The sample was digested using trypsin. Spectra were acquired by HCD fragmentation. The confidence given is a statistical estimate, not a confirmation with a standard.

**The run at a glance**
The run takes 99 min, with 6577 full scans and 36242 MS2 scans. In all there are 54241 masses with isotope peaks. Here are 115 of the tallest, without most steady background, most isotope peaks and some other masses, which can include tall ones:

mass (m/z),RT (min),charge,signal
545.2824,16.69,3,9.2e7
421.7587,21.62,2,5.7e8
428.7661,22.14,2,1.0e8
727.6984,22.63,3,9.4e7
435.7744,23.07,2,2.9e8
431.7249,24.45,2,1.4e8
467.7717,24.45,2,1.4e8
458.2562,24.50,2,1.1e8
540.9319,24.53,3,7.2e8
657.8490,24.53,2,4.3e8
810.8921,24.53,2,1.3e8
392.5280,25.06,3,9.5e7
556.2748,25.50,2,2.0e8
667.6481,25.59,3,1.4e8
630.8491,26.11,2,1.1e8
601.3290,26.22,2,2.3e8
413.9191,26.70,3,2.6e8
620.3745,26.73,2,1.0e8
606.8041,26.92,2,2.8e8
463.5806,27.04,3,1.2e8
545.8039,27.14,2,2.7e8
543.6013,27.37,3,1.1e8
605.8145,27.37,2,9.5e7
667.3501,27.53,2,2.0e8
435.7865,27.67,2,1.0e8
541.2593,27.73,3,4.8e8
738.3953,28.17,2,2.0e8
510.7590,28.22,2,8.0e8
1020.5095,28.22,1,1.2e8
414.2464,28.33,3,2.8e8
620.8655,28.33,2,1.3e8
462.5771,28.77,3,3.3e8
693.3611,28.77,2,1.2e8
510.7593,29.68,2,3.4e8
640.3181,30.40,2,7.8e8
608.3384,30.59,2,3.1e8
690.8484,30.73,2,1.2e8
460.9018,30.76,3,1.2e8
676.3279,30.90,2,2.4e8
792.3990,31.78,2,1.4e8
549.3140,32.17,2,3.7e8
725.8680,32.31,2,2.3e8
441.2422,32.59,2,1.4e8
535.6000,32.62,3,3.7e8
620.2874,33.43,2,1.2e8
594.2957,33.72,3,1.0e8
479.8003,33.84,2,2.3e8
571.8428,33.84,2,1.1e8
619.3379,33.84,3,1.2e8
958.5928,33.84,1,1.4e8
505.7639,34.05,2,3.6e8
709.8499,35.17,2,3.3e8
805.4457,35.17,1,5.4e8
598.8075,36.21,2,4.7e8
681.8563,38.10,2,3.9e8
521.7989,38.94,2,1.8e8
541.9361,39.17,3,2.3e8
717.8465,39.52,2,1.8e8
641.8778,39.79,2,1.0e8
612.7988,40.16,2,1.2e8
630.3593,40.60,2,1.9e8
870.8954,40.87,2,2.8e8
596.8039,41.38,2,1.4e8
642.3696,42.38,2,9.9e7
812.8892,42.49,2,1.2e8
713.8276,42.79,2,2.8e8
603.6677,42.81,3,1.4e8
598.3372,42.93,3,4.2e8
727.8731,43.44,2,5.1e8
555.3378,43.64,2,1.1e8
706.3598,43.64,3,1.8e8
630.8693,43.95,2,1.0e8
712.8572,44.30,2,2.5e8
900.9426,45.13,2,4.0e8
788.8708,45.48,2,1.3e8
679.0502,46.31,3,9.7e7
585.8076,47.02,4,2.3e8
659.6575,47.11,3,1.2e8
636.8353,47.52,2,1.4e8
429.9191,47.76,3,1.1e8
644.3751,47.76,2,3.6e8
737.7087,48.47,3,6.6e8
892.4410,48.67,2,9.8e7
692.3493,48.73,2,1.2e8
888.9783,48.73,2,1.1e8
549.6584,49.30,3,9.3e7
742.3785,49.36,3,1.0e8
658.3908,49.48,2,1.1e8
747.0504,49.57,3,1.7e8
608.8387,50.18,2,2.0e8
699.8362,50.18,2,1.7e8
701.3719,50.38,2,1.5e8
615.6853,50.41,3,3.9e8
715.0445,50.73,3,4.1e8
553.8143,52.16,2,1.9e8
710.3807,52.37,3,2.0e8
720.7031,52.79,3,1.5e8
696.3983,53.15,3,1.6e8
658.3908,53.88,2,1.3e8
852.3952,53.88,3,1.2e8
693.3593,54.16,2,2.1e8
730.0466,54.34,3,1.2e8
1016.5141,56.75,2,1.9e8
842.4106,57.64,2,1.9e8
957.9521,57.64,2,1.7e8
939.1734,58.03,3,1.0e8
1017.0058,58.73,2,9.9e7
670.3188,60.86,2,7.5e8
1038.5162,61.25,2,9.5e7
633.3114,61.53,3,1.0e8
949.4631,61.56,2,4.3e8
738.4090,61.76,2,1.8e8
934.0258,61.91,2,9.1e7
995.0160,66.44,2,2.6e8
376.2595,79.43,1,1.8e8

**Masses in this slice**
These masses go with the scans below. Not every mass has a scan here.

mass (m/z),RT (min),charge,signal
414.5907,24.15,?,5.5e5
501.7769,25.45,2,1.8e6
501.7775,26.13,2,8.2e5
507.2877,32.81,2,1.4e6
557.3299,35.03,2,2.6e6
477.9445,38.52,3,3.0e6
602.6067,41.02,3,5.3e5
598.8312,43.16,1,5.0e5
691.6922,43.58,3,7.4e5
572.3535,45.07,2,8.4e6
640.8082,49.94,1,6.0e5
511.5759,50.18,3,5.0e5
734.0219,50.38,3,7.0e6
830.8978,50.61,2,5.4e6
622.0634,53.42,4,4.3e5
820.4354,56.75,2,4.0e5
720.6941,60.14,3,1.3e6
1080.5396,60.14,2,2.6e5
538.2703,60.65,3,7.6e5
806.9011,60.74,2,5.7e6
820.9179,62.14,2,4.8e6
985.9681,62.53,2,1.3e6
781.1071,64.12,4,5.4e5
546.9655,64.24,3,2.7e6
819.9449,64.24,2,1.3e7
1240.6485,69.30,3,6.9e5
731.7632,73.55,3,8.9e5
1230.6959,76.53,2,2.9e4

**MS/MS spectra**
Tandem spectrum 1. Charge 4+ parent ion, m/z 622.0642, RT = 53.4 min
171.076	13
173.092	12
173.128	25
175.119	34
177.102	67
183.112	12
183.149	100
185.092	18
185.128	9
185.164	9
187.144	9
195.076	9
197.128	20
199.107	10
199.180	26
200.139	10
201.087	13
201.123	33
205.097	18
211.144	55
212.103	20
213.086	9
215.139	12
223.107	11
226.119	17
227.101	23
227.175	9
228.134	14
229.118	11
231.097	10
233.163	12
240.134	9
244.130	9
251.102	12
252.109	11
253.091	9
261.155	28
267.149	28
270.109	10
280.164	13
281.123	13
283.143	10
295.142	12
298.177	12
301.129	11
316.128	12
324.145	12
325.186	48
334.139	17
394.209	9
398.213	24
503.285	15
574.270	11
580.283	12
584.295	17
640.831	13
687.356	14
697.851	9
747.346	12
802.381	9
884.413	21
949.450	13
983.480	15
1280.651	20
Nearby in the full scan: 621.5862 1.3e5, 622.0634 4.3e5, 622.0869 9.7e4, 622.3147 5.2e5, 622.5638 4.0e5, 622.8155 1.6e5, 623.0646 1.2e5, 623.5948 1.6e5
Peak labels: {"y2 +NK": 261.155, "y3 +H": 398.213, "y4 +W": 584.295, "y5 +Y": 747.346, "y6 +H": 884.413, "y7 +V": 983.480, "y10 +PSI": 1280.651, "y10++": 640.831, "y11++ +N": 697.851, "b2 +GF": 205.097, "y2-NH3": 244.130, "a2": 177.102, "int PSI-H2O": 280.164, "int PSI": 298.177, "int PLN": 325.186}
Sequence: GFYSTEPVPLNPSIVHYWHNK
How sure: 0.90

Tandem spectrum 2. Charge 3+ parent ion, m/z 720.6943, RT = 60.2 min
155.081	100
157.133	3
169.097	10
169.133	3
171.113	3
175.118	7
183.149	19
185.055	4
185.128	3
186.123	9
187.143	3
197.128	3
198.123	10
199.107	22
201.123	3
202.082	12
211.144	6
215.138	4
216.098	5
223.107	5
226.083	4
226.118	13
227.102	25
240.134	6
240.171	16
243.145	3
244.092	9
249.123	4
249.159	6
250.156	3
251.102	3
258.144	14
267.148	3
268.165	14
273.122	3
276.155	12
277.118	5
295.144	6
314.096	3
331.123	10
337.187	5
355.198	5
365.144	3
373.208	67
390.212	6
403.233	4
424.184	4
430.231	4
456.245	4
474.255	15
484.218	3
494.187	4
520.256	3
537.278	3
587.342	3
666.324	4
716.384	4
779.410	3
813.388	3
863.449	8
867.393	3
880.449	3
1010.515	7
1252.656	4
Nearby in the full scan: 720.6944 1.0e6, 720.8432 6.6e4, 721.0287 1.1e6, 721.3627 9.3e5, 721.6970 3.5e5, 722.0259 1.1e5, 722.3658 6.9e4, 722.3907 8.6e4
Peak labels: {"y2 +EK": 276.155, "y3 +P": 373.208, "y4 +T": 474.255, "y5 +I": 587.342, "y6 +E": 716.384, "y7 +F": 863.449, "y8 +F": 1010.515, "y10 +GK[+57.0215]": 1252.656, "b2 +GP": 155.081, "b3 +I": 268.165, "y2-H2O": 258.144, "y3-H2O": 355.198, "y4-H2O": 456.245, "y13-NH3++": 813.388, "b3-H2O": 250.156, "a3": 240.171, "int TP-CO": 171.113, "int PI-CO": 183.149, "int IT-CO": 187.143, "int IT-H2O": 197.128, "int TP": 199.107, "int SN": 202.082, "int PI": 211.144, "int IT": 215.138, "int NE-CO": 216.098, "int YS-CO": 223.107, "int NE-H2O": 226.083, "int PE": 227.102, "int GK[+57.0215]": 243.145, "int NE": 244.092, "int EF-CO": 249.123, "int YS": 251.102, "int FF-CO": 267.148, "int EF": 277.118, "int FF": 295.144, "int SNE": 331.123, "int YSN": 365.144, "int FGK[+57.0215]": 390.212, "int FFE": 424.184, "int YSNE": 494.187, "int FGK[+57.0215]F": 537.278}
Sequence: GPIYSNEFGK[+57.0215]FFEITPEK
How sure: 0.70
Not ruled out: none of these (0.30)

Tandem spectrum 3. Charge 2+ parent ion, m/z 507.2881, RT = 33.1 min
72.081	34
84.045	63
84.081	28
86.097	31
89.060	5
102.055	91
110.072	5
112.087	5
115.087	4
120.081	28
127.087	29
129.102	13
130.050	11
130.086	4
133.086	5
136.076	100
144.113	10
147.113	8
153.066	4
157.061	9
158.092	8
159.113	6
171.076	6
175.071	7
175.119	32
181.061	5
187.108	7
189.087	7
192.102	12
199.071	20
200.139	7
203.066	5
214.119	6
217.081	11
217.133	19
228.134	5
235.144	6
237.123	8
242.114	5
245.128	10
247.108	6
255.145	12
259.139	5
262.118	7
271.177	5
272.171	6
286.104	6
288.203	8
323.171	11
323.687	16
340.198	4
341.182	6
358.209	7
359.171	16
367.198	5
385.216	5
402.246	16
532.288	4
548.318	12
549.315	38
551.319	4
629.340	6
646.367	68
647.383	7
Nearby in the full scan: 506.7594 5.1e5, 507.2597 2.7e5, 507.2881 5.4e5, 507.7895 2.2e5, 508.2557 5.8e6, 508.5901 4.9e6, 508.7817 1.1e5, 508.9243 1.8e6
Peak labels: {"y1 +K": 147.113, "y3 +GY": 367.198, "y5 +AL": 551.319, "b6": 647.383, "y1-H2O": 129.102, "y1-NH3": 130.086, "b2-H2O": 247.108, "a2": 237.123, "imm V": 72.081, "imm K-NH3": 84.081, "imm L/I": 86.097, "imm Y": 136.076}
Sequence: YTVVALGYK
How sure: 0.85
Not ruled out: none of these (0.15)

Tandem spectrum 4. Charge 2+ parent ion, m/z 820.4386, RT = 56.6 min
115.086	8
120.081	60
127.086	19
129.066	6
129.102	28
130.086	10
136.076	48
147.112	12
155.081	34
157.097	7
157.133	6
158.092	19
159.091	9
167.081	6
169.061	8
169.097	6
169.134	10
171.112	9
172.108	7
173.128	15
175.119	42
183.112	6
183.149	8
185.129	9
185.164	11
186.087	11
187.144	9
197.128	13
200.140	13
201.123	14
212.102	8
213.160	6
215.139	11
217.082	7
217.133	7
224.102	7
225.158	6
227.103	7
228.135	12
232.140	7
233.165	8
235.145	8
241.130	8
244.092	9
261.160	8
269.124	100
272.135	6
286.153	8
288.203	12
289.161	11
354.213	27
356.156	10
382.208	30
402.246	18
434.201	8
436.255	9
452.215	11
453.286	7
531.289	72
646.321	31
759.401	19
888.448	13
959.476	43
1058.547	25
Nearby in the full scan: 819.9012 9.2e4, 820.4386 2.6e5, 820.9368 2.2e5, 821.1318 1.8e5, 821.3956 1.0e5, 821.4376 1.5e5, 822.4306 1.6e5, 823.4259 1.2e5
Peak labels: {"y1 +R": 175.119, "y2 +G": 232.140, "y3 +G": 289.161, "y4 +I": 402.246, "y5 +E": 531.289, "y6 +N[+0.9840]": 646.321, "y7 +L": 759.401, "y8 +E": 888.448, "y9 +A": 959.476, "y10 +V": 1058.547, "b2 +LS": 201.123, "y1-NH3": 158.092, "y3-NH3": 272.135, "b2-H2O": 183.112, "b5-NH3": 452.215, "a2": 173.128, "int IGG": 228.135, "int PGN": 269.124, "int SPGN": 356.156, "int PGNL": 382.208}
Sequence: LSPGNLVAELN[+0.9840]EIGGR
How sure: 0.99

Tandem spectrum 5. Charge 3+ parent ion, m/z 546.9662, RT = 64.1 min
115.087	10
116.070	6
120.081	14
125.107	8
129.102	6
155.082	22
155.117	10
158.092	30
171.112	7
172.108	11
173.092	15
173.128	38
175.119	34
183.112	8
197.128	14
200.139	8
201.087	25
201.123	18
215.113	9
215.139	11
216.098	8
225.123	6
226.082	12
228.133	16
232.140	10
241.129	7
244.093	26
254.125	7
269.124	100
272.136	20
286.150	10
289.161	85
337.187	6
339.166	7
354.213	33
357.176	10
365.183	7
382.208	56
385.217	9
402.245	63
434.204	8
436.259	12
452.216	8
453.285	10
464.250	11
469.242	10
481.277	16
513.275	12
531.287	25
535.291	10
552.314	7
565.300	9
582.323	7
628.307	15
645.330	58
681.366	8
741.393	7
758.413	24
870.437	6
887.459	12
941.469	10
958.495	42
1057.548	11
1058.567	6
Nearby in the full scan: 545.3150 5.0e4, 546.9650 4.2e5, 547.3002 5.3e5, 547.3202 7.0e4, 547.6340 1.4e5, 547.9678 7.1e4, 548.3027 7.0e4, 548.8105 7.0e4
Compared with scan 4, this peptide measures about 0.99 Da lighter. The peaks in common include that scan's b2, y1, y2, y3, y4 and y5. Moved by the same mass: scan 4's y6 to 645.330, y7 to 758.413, y8 to 887.459, y9 to 958.495.
Peak labels: {"y1 +R": 175.119, "y2 +G": 232.140, "y3 +G": 289.161, "y4 +I": 402.245, "y5 +E": 531.287, "y6 +N": 645.330, "y7 +L": 758.413, "y8 +E": 887.459, "y9 +A": 958.495, "b2 +LS": 201.123, "b5 +PGN": 469.242, "b6 +L": 582.323, "y1-NH3": 158.092, "y2-NH3": 215.113, "y3-NH3": 272.136, "y4-NH3": 385.217, "y5-H2O": 513.275, "y6-NH3": 628.307, "y7-NH3": 741.393, "y8-NH3": 870.437, "y9-NH3": 941.469, "b2-H2O": 183.112, "b4-H2O": 337.187, "b5-NH3": 452.216, "b6-NH3": 565.300, "a2": 173.128, "int PG": 155.082, "int VA": 171.112, "int AE-CO": 173.092, "int NL-CO": 200.139, "int AE": 201.087, "int NE-CO": 216.098, "int NE-H2O": 226.082, "int NL": 228.133, "int NE": 244.093, "int PGN": 269.124, "int ELN-H2O": 339.166, "int ELN": 357.176, "int PGNL": 382.208, "int PGNLV": 481.277, "int PGNLVA": 552.314}
Sequence: LSPGNLVAELNEIGGR
How sure: 0.99

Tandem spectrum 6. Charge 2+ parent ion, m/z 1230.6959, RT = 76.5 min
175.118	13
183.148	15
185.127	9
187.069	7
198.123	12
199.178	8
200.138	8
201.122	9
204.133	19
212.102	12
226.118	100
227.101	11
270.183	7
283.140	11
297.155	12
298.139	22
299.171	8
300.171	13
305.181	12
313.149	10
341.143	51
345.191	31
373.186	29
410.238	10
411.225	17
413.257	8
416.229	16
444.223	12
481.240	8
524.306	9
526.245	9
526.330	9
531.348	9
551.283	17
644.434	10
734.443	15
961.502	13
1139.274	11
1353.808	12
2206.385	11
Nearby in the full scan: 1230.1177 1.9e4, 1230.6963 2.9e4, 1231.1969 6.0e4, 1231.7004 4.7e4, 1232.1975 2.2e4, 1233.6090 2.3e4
Peak labels: {"y2 +GK": 204.133, "y3 +T": 305.181, "y5 +LL": 531.348, "y6 +L": 644.434, "y12": 1353.808, "b2 +AL": 185.127, "b5 +PGA": 410.238}
Sequence: ALPGAFPGGEPLPEAILWLLLTGK
How sure: 0.90

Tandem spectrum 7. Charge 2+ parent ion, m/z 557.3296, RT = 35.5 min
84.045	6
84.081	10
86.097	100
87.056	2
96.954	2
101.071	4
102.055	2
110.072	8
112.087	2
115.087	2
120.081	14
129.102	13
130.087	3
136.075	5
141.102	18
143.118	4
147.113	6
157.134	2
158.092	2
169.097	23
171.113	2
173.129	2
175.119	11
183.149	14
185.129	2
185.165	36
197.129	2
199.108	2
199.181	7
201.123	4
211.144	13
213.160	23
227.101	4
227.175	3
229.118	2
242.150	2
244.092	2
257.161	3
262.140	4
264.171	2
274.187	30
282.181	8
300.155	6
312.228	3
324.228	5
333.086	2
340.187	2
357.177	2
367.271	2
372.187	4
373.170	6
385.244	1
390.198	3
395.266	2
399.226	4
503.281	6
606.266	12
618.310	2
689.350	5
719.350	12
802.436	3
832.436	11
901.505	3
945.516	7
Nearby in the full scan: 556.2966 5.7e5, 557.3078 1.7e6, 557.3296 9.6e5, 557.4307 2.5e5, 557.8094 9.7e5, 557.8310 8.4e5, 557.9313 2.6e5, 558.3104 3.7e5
Peak labels: {"y1 +K": 147.113, "y2 +D": 262.140, "y3 +Q": 390.198, "y4 +I": 503.281, "y5 +D": 618.310, "y6 +A": 689.350, "y7 +I": 802.436, "y8 +V": 901.505, "b2 +IV": 213.160, "b3 +V": 312.228, "y1-H2O": 129.102, "y1-NH3": 130.087, "y3-H2O": 372.187, "y3-NH3": 373.170, "a2": 185.165, "int IA-CO": 157.134, "int IA": 185.129, "int DI-CO": 201.123, "int DI": 229.118, "int IQ": 242.150, "int QD": 244.092, "int IAD": 300.155, "int DIQ": 357.177, "int VIAD": 399.226, "imm Q-NH3": 84.045, "imm K-NH3": 84.081, "imm L/I": 86.097, "imm Q": 101.071}
Sequence: IVVIADIQDK
How sure: 0.99
Looks chimeric with: APLLIGC[+57.0215]DVR/2 at m/z 557.31, with b2 169.097, y1 175.119, y2 274.187, b3 282.181, b4 395.266, y5 606.266, y6 719.350, y7 832.436, y8 945.516

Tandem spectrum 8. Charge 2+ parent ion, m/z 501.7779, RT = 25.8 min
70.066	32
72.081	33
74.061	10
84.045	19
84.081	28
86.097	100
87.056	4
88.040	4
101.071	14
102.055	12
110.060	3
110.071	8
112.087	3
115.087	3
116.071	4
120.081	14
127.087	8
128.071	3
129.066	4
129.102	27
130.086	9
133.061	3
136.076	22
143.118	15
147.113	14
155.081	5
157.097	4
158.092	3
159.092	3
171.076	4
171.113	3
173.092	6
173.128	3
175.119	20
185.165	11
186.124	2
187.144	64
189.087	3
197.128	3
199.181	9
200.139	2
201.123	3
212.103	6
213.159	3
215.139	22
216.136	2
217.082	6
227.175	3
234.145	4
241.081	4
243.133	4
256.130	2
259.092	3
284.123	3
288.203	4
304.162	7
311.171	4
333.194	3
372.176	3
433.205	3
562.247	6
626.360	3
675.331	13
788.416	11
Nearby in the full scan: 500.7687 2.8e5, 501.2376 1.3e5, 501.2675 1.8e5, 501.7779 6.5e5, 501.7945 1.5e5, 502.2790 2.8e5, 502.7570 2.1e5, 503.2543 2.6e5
Peak labels: {"y1 +R": 175.119, "y2 +E": 304.162, "y3 +E": 433.205, "y4 +E": 562.247, "y5 +L": 675.331, "y6 +I": 788.416, "b2 +TL": 215.139, "y1-NH3": 158.092, "b2-H2O": 197.128, "a1": 74.061, "a2": 187.144, "int LEE": 372.176, "imm E-H2O": 84.045, "imm L/I": 86.097, "imm E": 102.055, "imm R-NH3": 112.087}
Sequence: TLILEEER
How sure: 0.99

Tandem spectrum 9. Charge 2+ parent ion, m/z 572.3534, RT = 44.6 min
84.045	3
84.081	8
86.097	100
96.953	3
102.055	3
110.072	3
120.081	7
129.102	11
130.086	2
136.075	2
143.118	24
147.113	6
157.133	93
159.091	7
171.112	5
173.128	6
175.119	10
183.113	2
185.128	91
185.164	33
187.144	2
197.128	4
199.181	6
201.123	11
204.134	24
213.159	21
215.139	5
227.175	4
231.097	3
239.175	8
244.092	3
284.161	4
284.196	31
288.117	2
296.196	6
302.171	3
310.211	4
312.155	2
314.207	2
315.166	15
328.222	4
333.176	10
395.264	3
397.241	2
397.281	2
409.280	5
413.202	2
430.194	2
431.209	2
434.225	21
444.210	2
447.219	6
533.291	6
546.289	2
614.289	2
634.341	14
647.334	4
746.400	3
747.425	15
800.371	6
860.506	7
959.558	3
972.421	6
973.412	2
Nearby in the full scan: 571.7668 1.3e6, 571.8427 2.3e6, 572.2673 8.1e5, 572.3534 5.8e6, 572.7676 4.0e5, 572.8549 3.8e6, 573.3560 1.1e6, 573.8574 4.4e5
Peak labels: no assignments
Sequence: unassigned

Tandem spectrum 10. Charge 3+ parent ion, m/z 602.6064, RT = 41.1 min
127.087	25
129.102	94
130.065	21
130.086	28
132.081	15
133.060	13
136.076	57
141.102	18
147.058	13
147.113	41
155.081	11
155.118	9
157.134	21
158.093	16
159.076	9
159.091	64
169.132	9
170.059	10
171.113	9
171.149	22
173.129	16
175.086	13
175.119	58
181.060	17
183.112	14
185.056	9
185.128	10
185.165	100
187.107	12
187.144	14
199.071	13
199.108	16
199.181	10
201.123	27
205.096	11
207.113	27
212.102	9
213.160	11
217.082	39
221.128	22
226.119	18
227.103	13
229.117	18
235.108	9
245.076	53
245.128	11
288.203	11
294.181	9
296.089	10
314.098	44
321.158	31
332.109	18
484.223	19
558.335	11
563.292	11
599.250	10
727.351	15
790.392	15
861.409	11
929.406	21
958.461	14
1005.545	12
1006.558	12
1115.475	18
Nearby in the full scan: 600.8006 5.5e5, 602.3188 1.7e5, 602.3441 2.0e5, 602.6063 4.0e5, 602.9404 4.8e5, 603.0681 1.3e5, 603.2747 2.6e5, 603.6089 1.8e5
Peak labels: {"y1 +K": 147.113, "y2 +C[+71.0371]": 321.158, "y3 +Y": 484.223, "y4 +D": 599.250, "y5 +K": 727.351, "y7 +SD": 929.406, "y8 +W": 1115.475, "b2 +VI": 213.160, "y1-H2O": 129.102, "y1-NH3": 130.086, "a2": 185.165, "int DES-H2O": 314.098, "int DES": 332.109, "imm Y": 136.076, "imm W": 159.091}
Sequence: VIDESFWSDKDYC[+71.0371]K
How sure: 0.90

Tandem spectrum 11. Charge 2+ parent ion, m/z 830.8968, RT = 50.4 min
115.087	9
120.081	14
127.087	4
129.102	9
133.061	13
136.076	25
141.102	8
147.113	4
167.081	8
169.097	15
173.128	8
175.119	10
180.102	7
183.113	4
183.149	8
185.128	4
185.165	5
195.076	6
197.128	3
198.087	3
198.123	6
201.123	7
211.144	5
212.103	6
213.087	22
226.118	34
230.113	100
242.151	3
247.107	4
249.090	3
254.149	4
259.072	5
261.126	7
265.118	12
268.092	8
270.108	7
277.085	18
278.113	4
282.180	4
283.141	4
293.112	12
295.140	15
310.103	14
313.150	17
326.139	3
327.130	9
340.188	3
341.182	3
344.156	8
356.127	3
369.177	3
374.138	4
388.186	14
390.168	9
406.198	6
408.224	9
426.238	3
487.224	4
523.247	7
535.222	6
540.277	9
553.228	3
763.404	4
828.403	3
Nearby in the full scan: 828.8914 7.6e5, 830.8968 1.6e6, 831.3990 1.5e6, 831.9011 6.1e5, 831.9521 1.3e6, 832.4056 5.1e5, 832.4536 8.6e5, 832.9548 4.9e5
Peak labels: {"y1 +N": 133.061, "y2 +P": 230.113, "y3 +N": 344.156, "b2 +EY": 293.112, "b3 +L": 406.198, "b4 +M[+15.9949]": 553.228, "y2-H2O": 212.103, "y2-NH3": 213.087, "y3-NH3": 327.130, "b3-H2O": 388.186, "b4-H2O": 535.222, "a2": 265.118, "int PQS-H2O": 295.140, "int PQS": 313.150, "int EPL": 340.188, "int M[+15.9949]EP-H2O": 356.127, "int M[+15.9949]EP": 374.138, "int LM[+15.9949]E": 390.168, "int LPQS": 426.238, "int LM[+15.9949]EP": 487.224, "int PQSIN": 540.277, "imm Y": 136.076}
Sequence: EYLM[+15.9949]EPLPQSINPN
How sure: 0.80
Not ruled out: none of these (0.20)

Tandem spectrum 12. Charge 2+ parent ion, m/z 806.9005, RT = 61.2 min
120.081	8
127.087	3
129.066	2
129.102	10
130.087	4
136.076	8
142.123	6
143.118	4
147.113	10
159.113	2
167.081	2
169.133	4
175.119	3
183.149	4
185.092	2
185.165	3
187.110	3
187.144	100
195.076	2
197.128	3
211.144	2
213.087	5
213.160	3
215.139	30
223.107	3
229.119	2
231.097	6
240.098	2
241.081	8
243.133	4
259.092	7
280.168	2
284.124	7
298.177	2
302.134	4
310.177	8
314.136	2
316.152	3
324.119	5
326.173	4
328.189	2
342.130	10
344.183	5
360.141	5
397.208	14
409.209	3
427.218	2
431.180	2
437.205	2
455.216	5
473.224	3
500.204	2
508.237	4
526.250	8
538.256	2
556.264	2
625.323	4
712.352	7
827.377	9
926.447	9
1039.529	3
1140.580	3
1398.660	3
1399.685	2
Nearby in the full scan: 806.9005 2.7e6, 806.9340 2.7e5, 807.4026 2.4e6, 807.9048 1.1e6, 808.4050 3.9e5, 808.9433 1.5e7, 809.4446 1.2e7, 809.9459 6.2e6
Peak labels: {"y1 +K": 147.113, "y2 +Y": 310.177, "y3 +S": 397.208, "y4 +E": 526.250, "y5 +V": 625.323, "y6 +S": 712.352, "y7 +D": 827.377, "y8 +V": 926.447, "y9 +L": 1039.529, "y10 +T": 1140.580, "y12 +EE": 1398.660, "b2 +TI": 215.139, "b3 +E": 344.183, "b4 +E": 473.224, "y1-H2O": 129.102, "y1-NH3": 130.087, "y4-H2O": 508.237, "b2-H2O": 197.128, "b3-H2O": 326.173, "b4-H2O": 455.216, "b5-H2O": 556.264, "a2": 187.144, "int SV-CO": 159.113, "int LV-CO": 185.165, "int SV": 187.110, "int ET-H2O": 213.087, "int LV": 213.160, "int VE": 229.119, "int ET": 231.097, "int EE-H2O": 241.081, "int IE": 243.133, "int EE": 259.092, "int VDS-H2O": 284.124, "int VDS": 302.134, "int SVE": 316.152, "int LVD": 328.189, "int EET-H2O": 342.130, "int EET": 360.141, "int DSVE": 431.180, "imm Y": 136.076}
Sequence: TIEETLVDSVESYK
How sure: 0.99

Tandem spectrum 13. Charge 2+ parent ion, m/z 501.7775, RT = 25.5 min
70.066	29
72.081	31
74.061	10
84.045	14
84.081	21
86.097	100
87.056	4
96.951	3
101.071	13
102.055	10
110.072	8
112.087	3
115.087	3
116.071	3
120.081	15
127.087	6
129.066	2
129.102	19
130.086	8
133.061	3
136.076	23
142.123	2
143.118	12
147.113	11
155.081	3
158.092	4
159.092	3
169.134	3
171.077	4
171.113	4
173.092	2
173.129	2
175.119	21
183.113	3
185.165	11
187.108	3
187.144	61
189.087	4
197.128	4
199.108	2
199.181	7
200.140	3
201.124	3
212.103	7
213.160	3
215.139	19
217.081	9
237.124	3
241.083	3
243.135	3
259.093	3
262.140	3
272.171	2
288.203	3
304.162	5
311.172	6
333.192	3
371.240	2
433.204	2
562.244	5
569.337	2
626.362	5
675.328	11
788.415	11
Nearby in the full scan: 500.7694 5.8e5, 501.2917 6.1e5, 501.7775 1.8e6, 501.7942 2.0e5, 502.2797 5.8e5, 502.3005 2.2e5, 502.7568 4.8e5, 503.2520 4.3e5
Same precursor as scan 8 and at about the same time. The peaks in common include that scan's b2, y1, y2, y3, y4, y5 and y6.
Peak labels: {"y1 +R": 175.119, "y2 +E": 304.162, "y3 +E": 433.204, "y4 +E": 562.244, "y5 +L": 675.328, "y6 +I": 788.415, "b2 +TL": 215.139, "y1-NH3": 158.092, "b2-H2O": 197.128, "a1": 74.061, "a2": 187.144, "int EE-H2O": 241.083, "int LE": 243.135, "int EE": 259.093, "imm E-H2O": 84.045, "imm L/I": 86.097, "imm E": 102.055, "imm R-NH3": 112.087}
Sequence: TLILEEER
How sure: 0.99

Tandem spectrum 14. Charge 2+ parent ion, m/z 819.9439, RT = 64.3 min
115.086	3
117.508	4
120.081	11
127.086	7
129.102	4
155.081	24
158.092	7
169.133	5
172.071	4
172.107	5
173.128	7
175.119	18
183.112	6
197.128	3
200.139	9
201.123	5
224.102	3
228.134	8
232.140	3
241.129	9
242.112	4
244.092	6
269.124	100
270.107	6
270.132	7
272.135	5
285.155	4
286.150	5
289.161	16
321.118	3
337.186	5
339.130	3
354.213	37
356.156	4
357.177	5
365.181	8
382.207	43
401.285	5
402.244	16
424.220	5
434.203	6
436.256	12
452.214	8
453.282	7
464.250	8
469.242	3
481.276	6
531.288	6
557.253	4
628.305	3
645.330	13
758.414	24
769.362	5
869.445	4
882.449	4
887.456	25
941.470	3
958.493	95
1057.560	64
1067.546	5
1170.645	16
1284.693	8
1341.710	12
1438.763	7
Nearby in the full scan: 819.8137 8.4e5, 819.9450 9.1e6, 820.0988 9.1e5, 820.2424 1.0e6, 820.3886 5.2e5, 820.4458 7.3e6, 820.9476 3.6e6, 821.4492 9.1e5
Same neutral mass as scan 5, at another charge and at about the same time. The peaks in common include scan 5's y2, y3, y4, y5, y6, y7, y8 and y9.
Peak labels: {"y1 +R": 175.119, "y2 +G": 232.140, "y3 +G": 289.161, "y4 +I": 402.244, "y5 +E": 531.288, "y6 +N": 645.330, "y7 +L": 758.414, "y8 +E": 887.456, "y9 +A": 958.493, "y10 +V": 1057.560, "y11 +L": 1170.645, "y12 +N": 1284.693, "y13 +G": 1341.710, "y14 +P": 1438.763, "b2 +LS": 201.123, "b5 +PGN": 469.242, "y1-NH3": 158.092, "y3-NH3": 272.135, "y6-NH3": 628.305, "y8-H2O": 869.445, "y9-NH3": 941.470, "b2-H2O": 183.112, "b4-H2O": 337.186, "b5-NH3": 452.214, "a2": 173.128, "int PG-CO": 127.086, "int PG": 155.081, "int GN": 172.071, "int NL-CO": 200.139, "int SPG-H2O": 224.102, "int NL": 228.134, "int SPG": 242.112, "int NE": 244.092, "int PGN": 269.124, "int GNL": 285.155, "int SPGN": 356.156, "int ELN": 357.177, "int PGNL": 382.207, "int PGNLV": 481.276}
Sequence: LSPGNLVAELNEIGGR
How sure: 0.99

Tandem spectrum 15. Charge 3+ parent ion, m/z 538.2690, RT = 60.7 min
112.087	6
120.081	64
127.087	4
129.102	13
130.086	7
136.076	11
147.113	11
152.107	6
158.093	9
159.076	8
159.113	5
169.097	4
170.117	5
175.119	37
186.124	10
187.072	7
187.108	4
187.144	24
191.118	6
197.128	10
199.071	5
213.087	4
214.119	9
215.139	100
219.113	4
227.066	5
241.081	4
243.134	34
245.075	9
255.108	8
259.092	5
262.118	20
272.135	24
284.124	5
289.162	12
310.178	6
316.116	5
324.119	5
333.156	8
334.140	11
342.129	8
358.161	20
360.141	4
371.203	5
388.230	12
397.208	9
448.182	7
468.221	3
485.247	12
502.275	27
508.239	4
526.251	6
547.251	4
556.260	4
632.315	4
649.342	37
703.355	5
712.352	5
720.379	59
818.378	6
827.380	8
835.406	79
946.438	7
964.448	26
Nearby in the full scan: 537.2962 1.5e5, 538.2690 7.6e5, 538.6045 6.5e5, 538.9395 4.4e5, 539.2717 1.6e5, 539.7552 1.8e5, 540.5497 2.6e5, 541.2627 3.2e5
Same neutral mass as scan 12, at another charge. The peaks in common include that scan's b2, y1, y2, y3, y4, y6 and y7.
Peak labels: {"y1 +K": 147.113, "y2 +Y": 310.178, "y3 +S": 397.208, "y4 +E": 526.251, "y6 +SV": 712.352, "y7 +D": 827.380, "b2 +TI": 215.139, "y1-H2O": 129.102, "y1-NH3": 130.086, "y4-H2O": 508.239, "b2-H2O": 197.128, "b5-H2O": 556.260, "a2": 187.144, "int EET-H2O": 342.129, "int EET": 360.141, "imm Y": 136.076}
Sequence: TIEETLVDSVESYK
How sure: 0.99

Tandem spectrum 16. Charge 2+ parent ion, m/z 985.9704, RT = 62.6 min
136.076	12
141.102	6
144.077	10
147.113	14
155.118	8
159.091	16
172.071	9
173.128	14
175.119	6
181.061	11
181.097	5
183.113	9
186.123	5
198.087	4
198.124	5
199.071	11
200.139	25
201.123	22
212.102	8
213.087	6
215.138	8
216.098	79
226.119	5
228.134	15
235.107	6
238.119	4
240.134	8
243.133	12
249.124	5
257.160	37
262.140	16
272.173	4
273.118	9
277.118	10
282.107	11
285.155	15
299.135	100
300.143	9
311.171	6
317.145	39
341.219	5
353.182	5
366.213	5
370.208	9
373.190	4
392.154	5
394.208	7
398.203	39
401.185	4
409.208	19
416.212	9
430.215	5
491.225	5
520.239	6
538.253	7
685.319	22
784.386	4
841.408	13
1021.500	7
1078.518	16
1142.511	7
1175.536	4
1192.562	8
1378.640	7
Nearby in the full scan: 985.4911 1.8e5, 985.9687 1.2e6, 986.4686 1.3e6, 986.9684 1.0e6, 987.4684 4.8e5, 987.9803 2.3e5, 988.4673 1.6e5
Peak labels: {"y1 +K": 147.113, "y2 +D": 262.140, "y3 +F": 409.208, "y4 +E": 538.253, "y5 +F": 685.319, "y6 +V": 784.386, "y7 +G": 841.408, "y10 +GPM[+15.9949]": 1142.511, "b2 +SQ": 216.098, "b3 +T": 317.145, "b4 +V": 416.212, "y4-H2O": 520.239, "y9-CH4SO": 1021.500, "y10-CH4SO": 1078.518, "y11-CH4SO": 1192.562, "y12-CH4SO": 1378.640, "b2-H2O": 198.087, "b2-NH3": 199.071, "b3-H2O": 299.135, "b4-H2O": 398.203, "int NG-CO": 144.077, "int NG": 172.071, "int TV-CO": 173.128, "int TV-H2O": 183.113, "int TV": 201.123, "int FE-CO": 249.124, "int FE": 277.118, "int PM[+15.9949]GV": 401.185, "imm W": 159.091}
Sequence: SQTVIWNGPM[+15.9949]GVFEFDK
How sure: 0.99

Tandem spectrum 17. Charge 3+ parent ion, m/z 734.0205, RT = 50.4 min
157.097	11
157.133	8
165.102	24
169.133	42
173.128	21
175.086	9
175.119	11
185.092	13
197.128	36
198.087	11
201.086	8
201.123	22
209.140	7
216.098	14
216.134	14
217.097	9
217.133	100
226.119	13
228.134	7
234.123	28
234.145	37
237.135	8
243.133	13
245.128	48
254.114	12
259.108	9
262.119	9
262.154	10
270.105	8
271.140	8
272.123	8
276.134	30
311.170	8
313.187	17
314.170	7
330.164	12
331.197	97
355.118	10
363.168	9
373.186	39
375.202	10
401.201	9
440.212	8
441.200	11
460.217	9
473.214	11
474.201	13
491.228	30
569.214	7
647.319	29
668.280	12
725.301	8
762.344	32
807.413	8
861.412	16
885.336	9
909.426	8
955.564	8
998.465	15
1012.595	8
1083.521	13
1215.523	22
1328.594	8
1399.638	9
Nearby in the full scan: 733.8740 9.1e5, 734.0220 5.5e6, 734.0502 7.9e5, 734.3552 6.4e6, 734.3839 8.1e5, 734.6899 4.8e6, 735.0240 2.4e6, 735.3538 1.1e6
Peak labels: {"y2 +SK": 234.145, "y3 +P": 331.197, "y4 +C[+57.0215]": 491.228, "y6 +GV": 647.319, "y7 +D": 762.344, "y8 +V": 861.412, "y9 +H": 998.465, "y11 +GC[+57.0215]": 1215.523, "y13 +AL": 1399.638, "b2 +VP": 197.128, "y2-H2O": 216.134, "y3-H2O": 313.187, "y3-NH3": 314.170, "y3-H2O++": 157.097, "y4-H2O": 473.214, "y4-NH3": 474.201, "a2": 169.133, "int VDG": 272.123, "int SLE": 330.164, "int GC[+57.0215]H": 355.118, "int FQS": 363.168, "int PFQ": 373.186, "int SLEA": 401.201, "int PFQS": 460.217}
Sequence: VPFQSLEALGC[+57.0215]HVDGVC[+57.0215]PSK
How sure: 0.99

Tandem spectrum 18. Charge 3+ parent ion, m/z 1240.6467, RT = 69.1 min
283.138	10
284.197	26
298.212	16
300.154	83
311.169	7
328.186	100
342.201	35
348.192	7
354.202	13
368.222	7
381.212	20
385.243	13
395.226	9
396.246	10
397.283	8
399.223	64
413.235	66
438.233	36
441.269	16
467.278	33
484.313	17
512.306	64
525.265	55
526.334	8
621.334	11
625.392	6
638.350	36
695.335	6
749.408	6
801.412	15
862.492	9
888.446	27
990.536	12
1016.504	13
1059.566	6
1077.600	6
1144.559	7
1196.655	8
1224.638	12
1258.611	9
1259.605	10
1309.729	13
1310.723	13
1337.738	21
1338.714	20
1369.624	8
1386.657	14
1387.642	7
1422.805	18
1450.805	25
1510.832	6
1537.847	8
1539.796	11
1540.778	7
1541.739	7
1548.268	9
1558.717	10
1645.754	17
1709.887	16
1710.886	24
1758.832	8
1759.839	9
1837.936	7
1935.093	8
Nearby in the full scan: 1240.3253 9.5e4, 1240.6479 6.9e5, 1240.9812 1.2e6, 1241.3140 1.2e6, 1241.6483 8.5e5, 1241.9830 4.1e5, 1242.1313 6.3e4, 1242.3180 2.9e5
Peak labels: {"y3 +FSK": 381.212, "y4 +G": 438.233, "y5 +S": 525.265, "y6 +L": 638.350, "y7 +Y": 801.412, "y8 +S": 888.446, "y9 +Q": 1016.504, "y10 +Q": 1144.559, "y11 +N": 1258.611, "y12 +Q": 1386.657, "y14 +GN[+0.9840]": 1558.717, "y15 +S": 1645.754, "y16 +L": 1758.832, "y28++": 1548.268, "b3 +VLD": 328.186, "b4 +L": 441.269, "b5 +A": 512.306, "b6 +I": 625.392, "y6-NH3++": 311.169, "y12-NH3": 1369.624, "a5": 484.313, "int PGQ": 283.138, "int LAI": 298.212, "int DLA": 300.154, "int LDL": 342.201, "int SFL": 348.192, "int LDLA": 413.235, "y11 M+1": 1259.605, "y16 M+1": 1759.839}
Sequence: VLDLAIPVNRPGQLQSFLLSGN[+0.9840]QNQQSYLSGFSK
How sure: 0.65
Not ruled out: VLDLAIPVNRPGQLQSFLLSGNQ[+0.9840]NQQSYLSGFSK (0.15); VLDLAIPVNRPGQLQSFLLSGNQN[+0.9840]QQSYLSGFSK (0.15)

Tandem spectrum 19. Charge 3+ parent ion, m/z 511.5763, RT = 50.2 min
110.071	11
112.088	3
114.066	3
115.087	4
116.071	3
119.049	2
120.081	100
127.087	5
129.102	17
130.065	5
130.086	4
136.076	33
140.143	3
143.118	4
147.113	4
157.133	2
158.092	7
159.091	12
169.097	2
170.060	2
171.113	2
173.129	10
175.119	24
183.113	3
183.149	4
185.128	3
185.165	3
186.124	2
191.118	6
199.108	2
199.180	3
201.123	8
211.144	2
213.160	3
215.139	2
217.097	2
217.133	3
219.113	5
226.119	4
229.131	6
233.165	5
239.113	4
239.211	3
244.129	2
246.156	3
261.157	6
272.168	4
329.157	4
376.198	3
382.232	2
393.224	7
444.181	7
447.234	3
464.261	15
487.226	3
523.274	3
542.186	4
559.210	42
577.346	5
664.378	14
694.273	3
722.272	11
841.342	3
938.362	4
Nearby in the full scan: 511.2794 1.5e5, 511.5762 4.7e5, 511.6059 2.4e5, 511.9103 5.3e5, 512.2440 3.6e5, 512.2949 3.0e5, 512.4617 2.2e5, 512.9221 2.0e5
Peak labels: {"y1 +R": 175.119, "y2 +A": 246.156, "y3 +F": 393.224, "y4 +A": 464.261, "y5 +L": 577.346, "y6 +S": 664.378, "b3 +RGD": 329.157, "b4 +D": 444.181, "b5 +D": 559.210, "b6 +Y": 722.272, "y1-NH3": 158.092, "y2-NH3": 229.131, "y3-NH3": 376.198, "y4-NH3": 447.234, "b5-NH3": 542.186, "b8-H2O": 938.362, "int LA-CO": 157.133, "int SL-CO": 173.129, "int SL-H2O": 183.113, "int LA": 185.128, "int AF-CO": 191.118, "int SL": 201.123, "int AF": 219.113, "imm R-NH3": 112.088, "imm F": 120.081, "imm Y": 136.076}
Sequence: RGDDDYFSLAFAR
How sure: 0.99

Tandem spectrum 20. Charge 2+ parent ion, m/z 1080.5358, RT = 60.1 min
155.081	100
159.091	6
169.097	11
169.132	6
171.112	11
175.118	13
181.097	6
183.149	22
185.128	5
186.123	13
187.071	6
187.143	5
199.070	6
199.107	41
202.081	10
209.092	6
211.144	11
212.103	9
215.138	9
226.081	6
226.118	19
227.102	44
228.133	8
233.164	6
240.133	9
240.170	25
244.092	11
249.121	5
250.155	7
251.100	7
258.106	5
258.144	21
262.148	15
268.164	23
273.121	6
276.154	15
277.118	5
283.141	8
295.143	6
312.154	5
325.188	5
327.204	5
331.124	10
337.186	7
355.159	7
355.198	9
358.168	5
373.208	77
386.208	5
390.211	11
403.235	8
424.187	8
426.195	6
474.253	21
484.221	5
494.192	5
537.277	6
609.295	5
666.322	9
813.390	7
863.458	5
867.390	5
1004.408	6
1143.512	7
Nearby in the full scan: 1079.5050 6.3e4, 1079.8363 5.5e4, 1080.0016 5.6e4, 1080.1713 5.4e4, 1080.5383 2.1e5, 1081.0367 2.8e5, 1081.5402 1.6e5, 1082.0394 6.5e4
Peak labels: {"y2 +EK": 276.154, "y3 +P": 373.208, "y4 +T": 474.253, "y7 +FEI": 863.458, "b2 +GP": 155.081, "b3 +I": 268.164, "y2-H2O": 258.144, "y3-H2O": 355.198, "y13-NH3++": 813.390, "b3-H2O": 250.155, "a3": 240.170, "int SNE": 331.124, "int FGK[+57.0215]": 390.211, "int FFE": 424.187, "int FGK[+57.0215]F": 537.277}
Sequence: GPIYSNEFGK[+57.0215]FFEITPEK
How sure: 0.25
Not ruled out: GPIYSNE[+57.0215]FGKFFEITPEK (0.05); none of these (0.70)

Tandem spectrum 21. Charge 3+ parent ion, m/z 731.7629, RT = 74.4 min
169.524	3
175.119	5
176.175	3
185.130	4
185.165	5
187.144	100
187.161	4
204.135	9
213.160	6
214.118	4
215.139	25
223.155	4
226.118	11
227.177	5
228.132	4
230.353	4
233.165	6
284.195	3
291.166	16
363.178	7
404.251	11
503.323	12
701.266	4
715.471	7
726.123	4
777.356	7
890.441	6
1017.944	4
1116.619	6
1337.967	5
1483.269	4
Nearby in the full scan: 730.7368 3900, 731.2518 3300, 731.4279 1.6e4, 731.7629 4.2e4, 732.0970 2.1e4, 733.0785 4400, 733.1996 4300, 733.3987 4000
Peak labels: no assignments
Sequence: unknown

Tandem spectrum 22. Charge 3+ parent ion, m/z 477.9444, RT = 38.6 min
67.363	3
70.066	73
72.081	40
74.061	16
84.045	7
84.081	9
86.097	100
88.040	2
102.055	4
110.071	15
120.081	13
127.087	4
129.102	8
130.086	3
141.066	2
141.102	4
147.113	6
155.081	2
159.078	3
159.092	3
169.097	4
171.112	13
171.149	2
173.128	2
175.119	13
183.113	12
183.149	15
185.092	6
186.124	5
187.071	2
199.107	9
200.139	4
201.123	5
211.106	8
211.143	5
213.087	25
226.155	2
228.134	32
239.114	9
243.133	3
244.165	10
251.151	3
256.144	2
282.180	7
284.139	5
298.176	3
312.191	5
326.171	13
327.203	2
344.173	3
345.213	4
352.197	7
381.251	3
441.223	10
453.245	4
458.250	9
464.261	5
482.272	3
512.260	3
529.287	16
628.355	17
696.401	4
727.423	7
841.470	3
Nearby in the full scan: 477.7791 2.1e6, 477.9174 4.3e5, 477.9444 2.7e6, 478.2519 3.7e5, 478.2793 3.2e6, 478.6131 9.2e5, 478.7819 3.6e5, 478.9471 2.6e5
Peak labels: {"y1 +K": 147.113, "y1++": 74.061, "y2 +P": 244.165, "y3 +T": 345.213, "y4 +H": 482.272, "y6 +TI": 696.401, "b2 +TP": 199.107, "b3 +L": 312.191, "y1-H2O": 129.102, "y1-NH3": 130.086, "y2-H2O": 226.155, "y3-H2O": 327.203, "y4-H2O": 464.261, "a2": 171.112, "int VT-CO": 173.128, "int VT-H2O": 183.113, "int PL-CO": 183.149, "int PD-CO": 185.092, "int VT": 201.123, "int PL": 211.143, "int PD": 213.087, "int HT": 239.114, "int IH": 251.151, "int LPD": 326.171, "int TIH": 352.197, "int TIHT": 453.245, "imm P": 70.066, "imm V": 72.081, "imm K-NH3": 84.081, "imm L/I": 86.097, "imm D": 88.040, "imm H": 110.071}
Sequence: TPLPDIVTIHTPK
How sure: 0.50
Not ruled out: TPLPDLVTIHTPK (0.50)
Looks chimeric with: LNVVAPWR/2 at m/z 477.78, with y1 175.119, b2 228.134, y3 458.250, y4 529.287, y5 628.355, y6 727.423, y7 841.470

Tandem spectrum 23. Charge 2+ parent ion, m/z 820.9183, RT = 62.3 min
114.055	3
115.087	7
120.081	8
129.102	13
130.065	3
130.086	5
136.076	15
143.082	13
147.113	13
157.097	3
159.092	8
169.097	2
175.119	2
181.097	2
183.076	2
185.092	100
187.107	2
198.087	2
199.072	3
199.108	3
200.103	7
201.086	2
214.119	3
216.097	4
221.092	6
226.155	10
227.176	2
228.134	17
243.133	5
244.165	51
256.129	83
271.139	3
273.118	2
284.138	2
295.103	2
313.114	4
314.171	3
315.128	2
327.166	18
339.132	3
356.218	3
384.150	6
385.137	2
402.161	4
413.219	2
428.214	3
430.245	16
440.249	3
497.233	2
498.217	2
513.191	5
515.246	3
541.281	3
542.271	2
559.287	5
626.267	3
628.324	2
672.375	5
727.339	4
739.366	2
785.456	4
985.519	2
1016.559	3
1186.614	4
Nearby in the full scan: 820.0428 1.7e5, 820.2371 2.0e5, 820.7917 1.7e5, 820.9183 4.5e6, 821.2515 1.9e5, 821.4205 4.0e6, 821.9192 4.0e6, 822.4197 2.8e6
Peak labels: {"y1 +K": 147.113, "y2 +P": 244.165, "y3 +W": 430.245, "y4 +E": 559.287, "y5 +L": 672.375, "y6 +L": 785.456, "y10": 1186.614, "b1 +[+42.0106]-A": 114.055, "b2 +A": 185.092, "b3 +A": 256.129, "b4 +A": 327.166, "b8": 727.339, "y1-H2O": 129.102, "y1-NH3": 130.086, "y2-H2O": 226.155, "y3-NH3": 413.219, "y4-H2O": 541.281, "a2": 157.097, "a3": 228.134, "int AA-CO": 115.087, "int AA": 143.082, "int AE-H2O": 183.076, "int QS-H2O": 198.087, "int AQ": 200.103, "int AE": 201.086, "int AAA": 214.119, "int QS": 216.097, "int LL": 227.176, "int EL": 243.133, "int AAQ": 271.139, "int SNA": 273.118, "int WP": 284.138, "int AEL": 314.171, "int NAE": 315.128, "int ELL": 356.218, "int SNAE": 402.161, "int NAEL": 428.214, "imm W": 159.092}
Sequence: [+42.0106]-AAAAQSNAELLEWPK
How sure: 0.99

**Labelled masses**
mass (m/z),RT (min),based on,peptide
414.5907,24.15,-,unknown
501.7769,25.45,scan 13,TLILEEER
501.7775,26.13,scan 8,TLILEEER
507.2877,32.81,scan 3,YTVVALGYK
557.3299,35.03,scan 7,IVVIADIQDK
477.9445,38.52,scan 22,TPLPDIVTIHTPK (I or L uncertain)
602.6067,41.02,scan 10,VIDESFWSDKDYC[+71.0371]K
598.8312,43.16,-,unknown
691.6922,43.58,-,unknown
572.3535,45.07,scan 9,unknown
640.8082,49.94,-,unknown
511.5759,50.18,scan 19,RGDDDYFSLAFAR
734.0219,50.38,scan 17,VPFQSLEALGC[+57.0215]HVDGVC[+57.0215]PSK
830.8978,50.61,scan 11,EYLM[+15.9949]EPLPQSINPN (uncertain)
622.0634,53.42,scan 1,GFYSTEPVPLNPSIVHYWHNK
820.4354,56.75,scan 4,LSPGNLVAELN[+0.9840]EIGGR
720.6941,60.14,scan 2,GPIYSNEFGK[+57.0215]FFEITPEK (uncertain)
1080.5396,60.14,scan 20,GPIYSNEFGK[+57.0215]FFEITPEK (only a guess)
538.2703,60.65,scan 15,TIEETLVDSVESYK
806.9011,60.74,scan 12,TIEETLVDSVESYK
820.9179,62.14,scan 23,[+42.0106]-AAAAQSNAELLEWPK
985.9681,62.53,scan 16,SQTVIWNGPM[+15.9949]GVFEFDK
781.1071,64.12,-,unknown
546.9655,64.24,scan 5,LSPGNLVAELNEIGGR
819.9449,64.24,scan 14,LSPGNLVAELNEIGGR
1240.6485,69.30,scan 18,VLDLAIPVNRPGQLQSFLLSGN[+0.9840]QNQQSYLSGFSK (site uncertain)
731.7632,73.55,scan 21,unknown
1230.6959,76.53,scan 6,ALPGAFPGGEPLPEAILWLLLTGK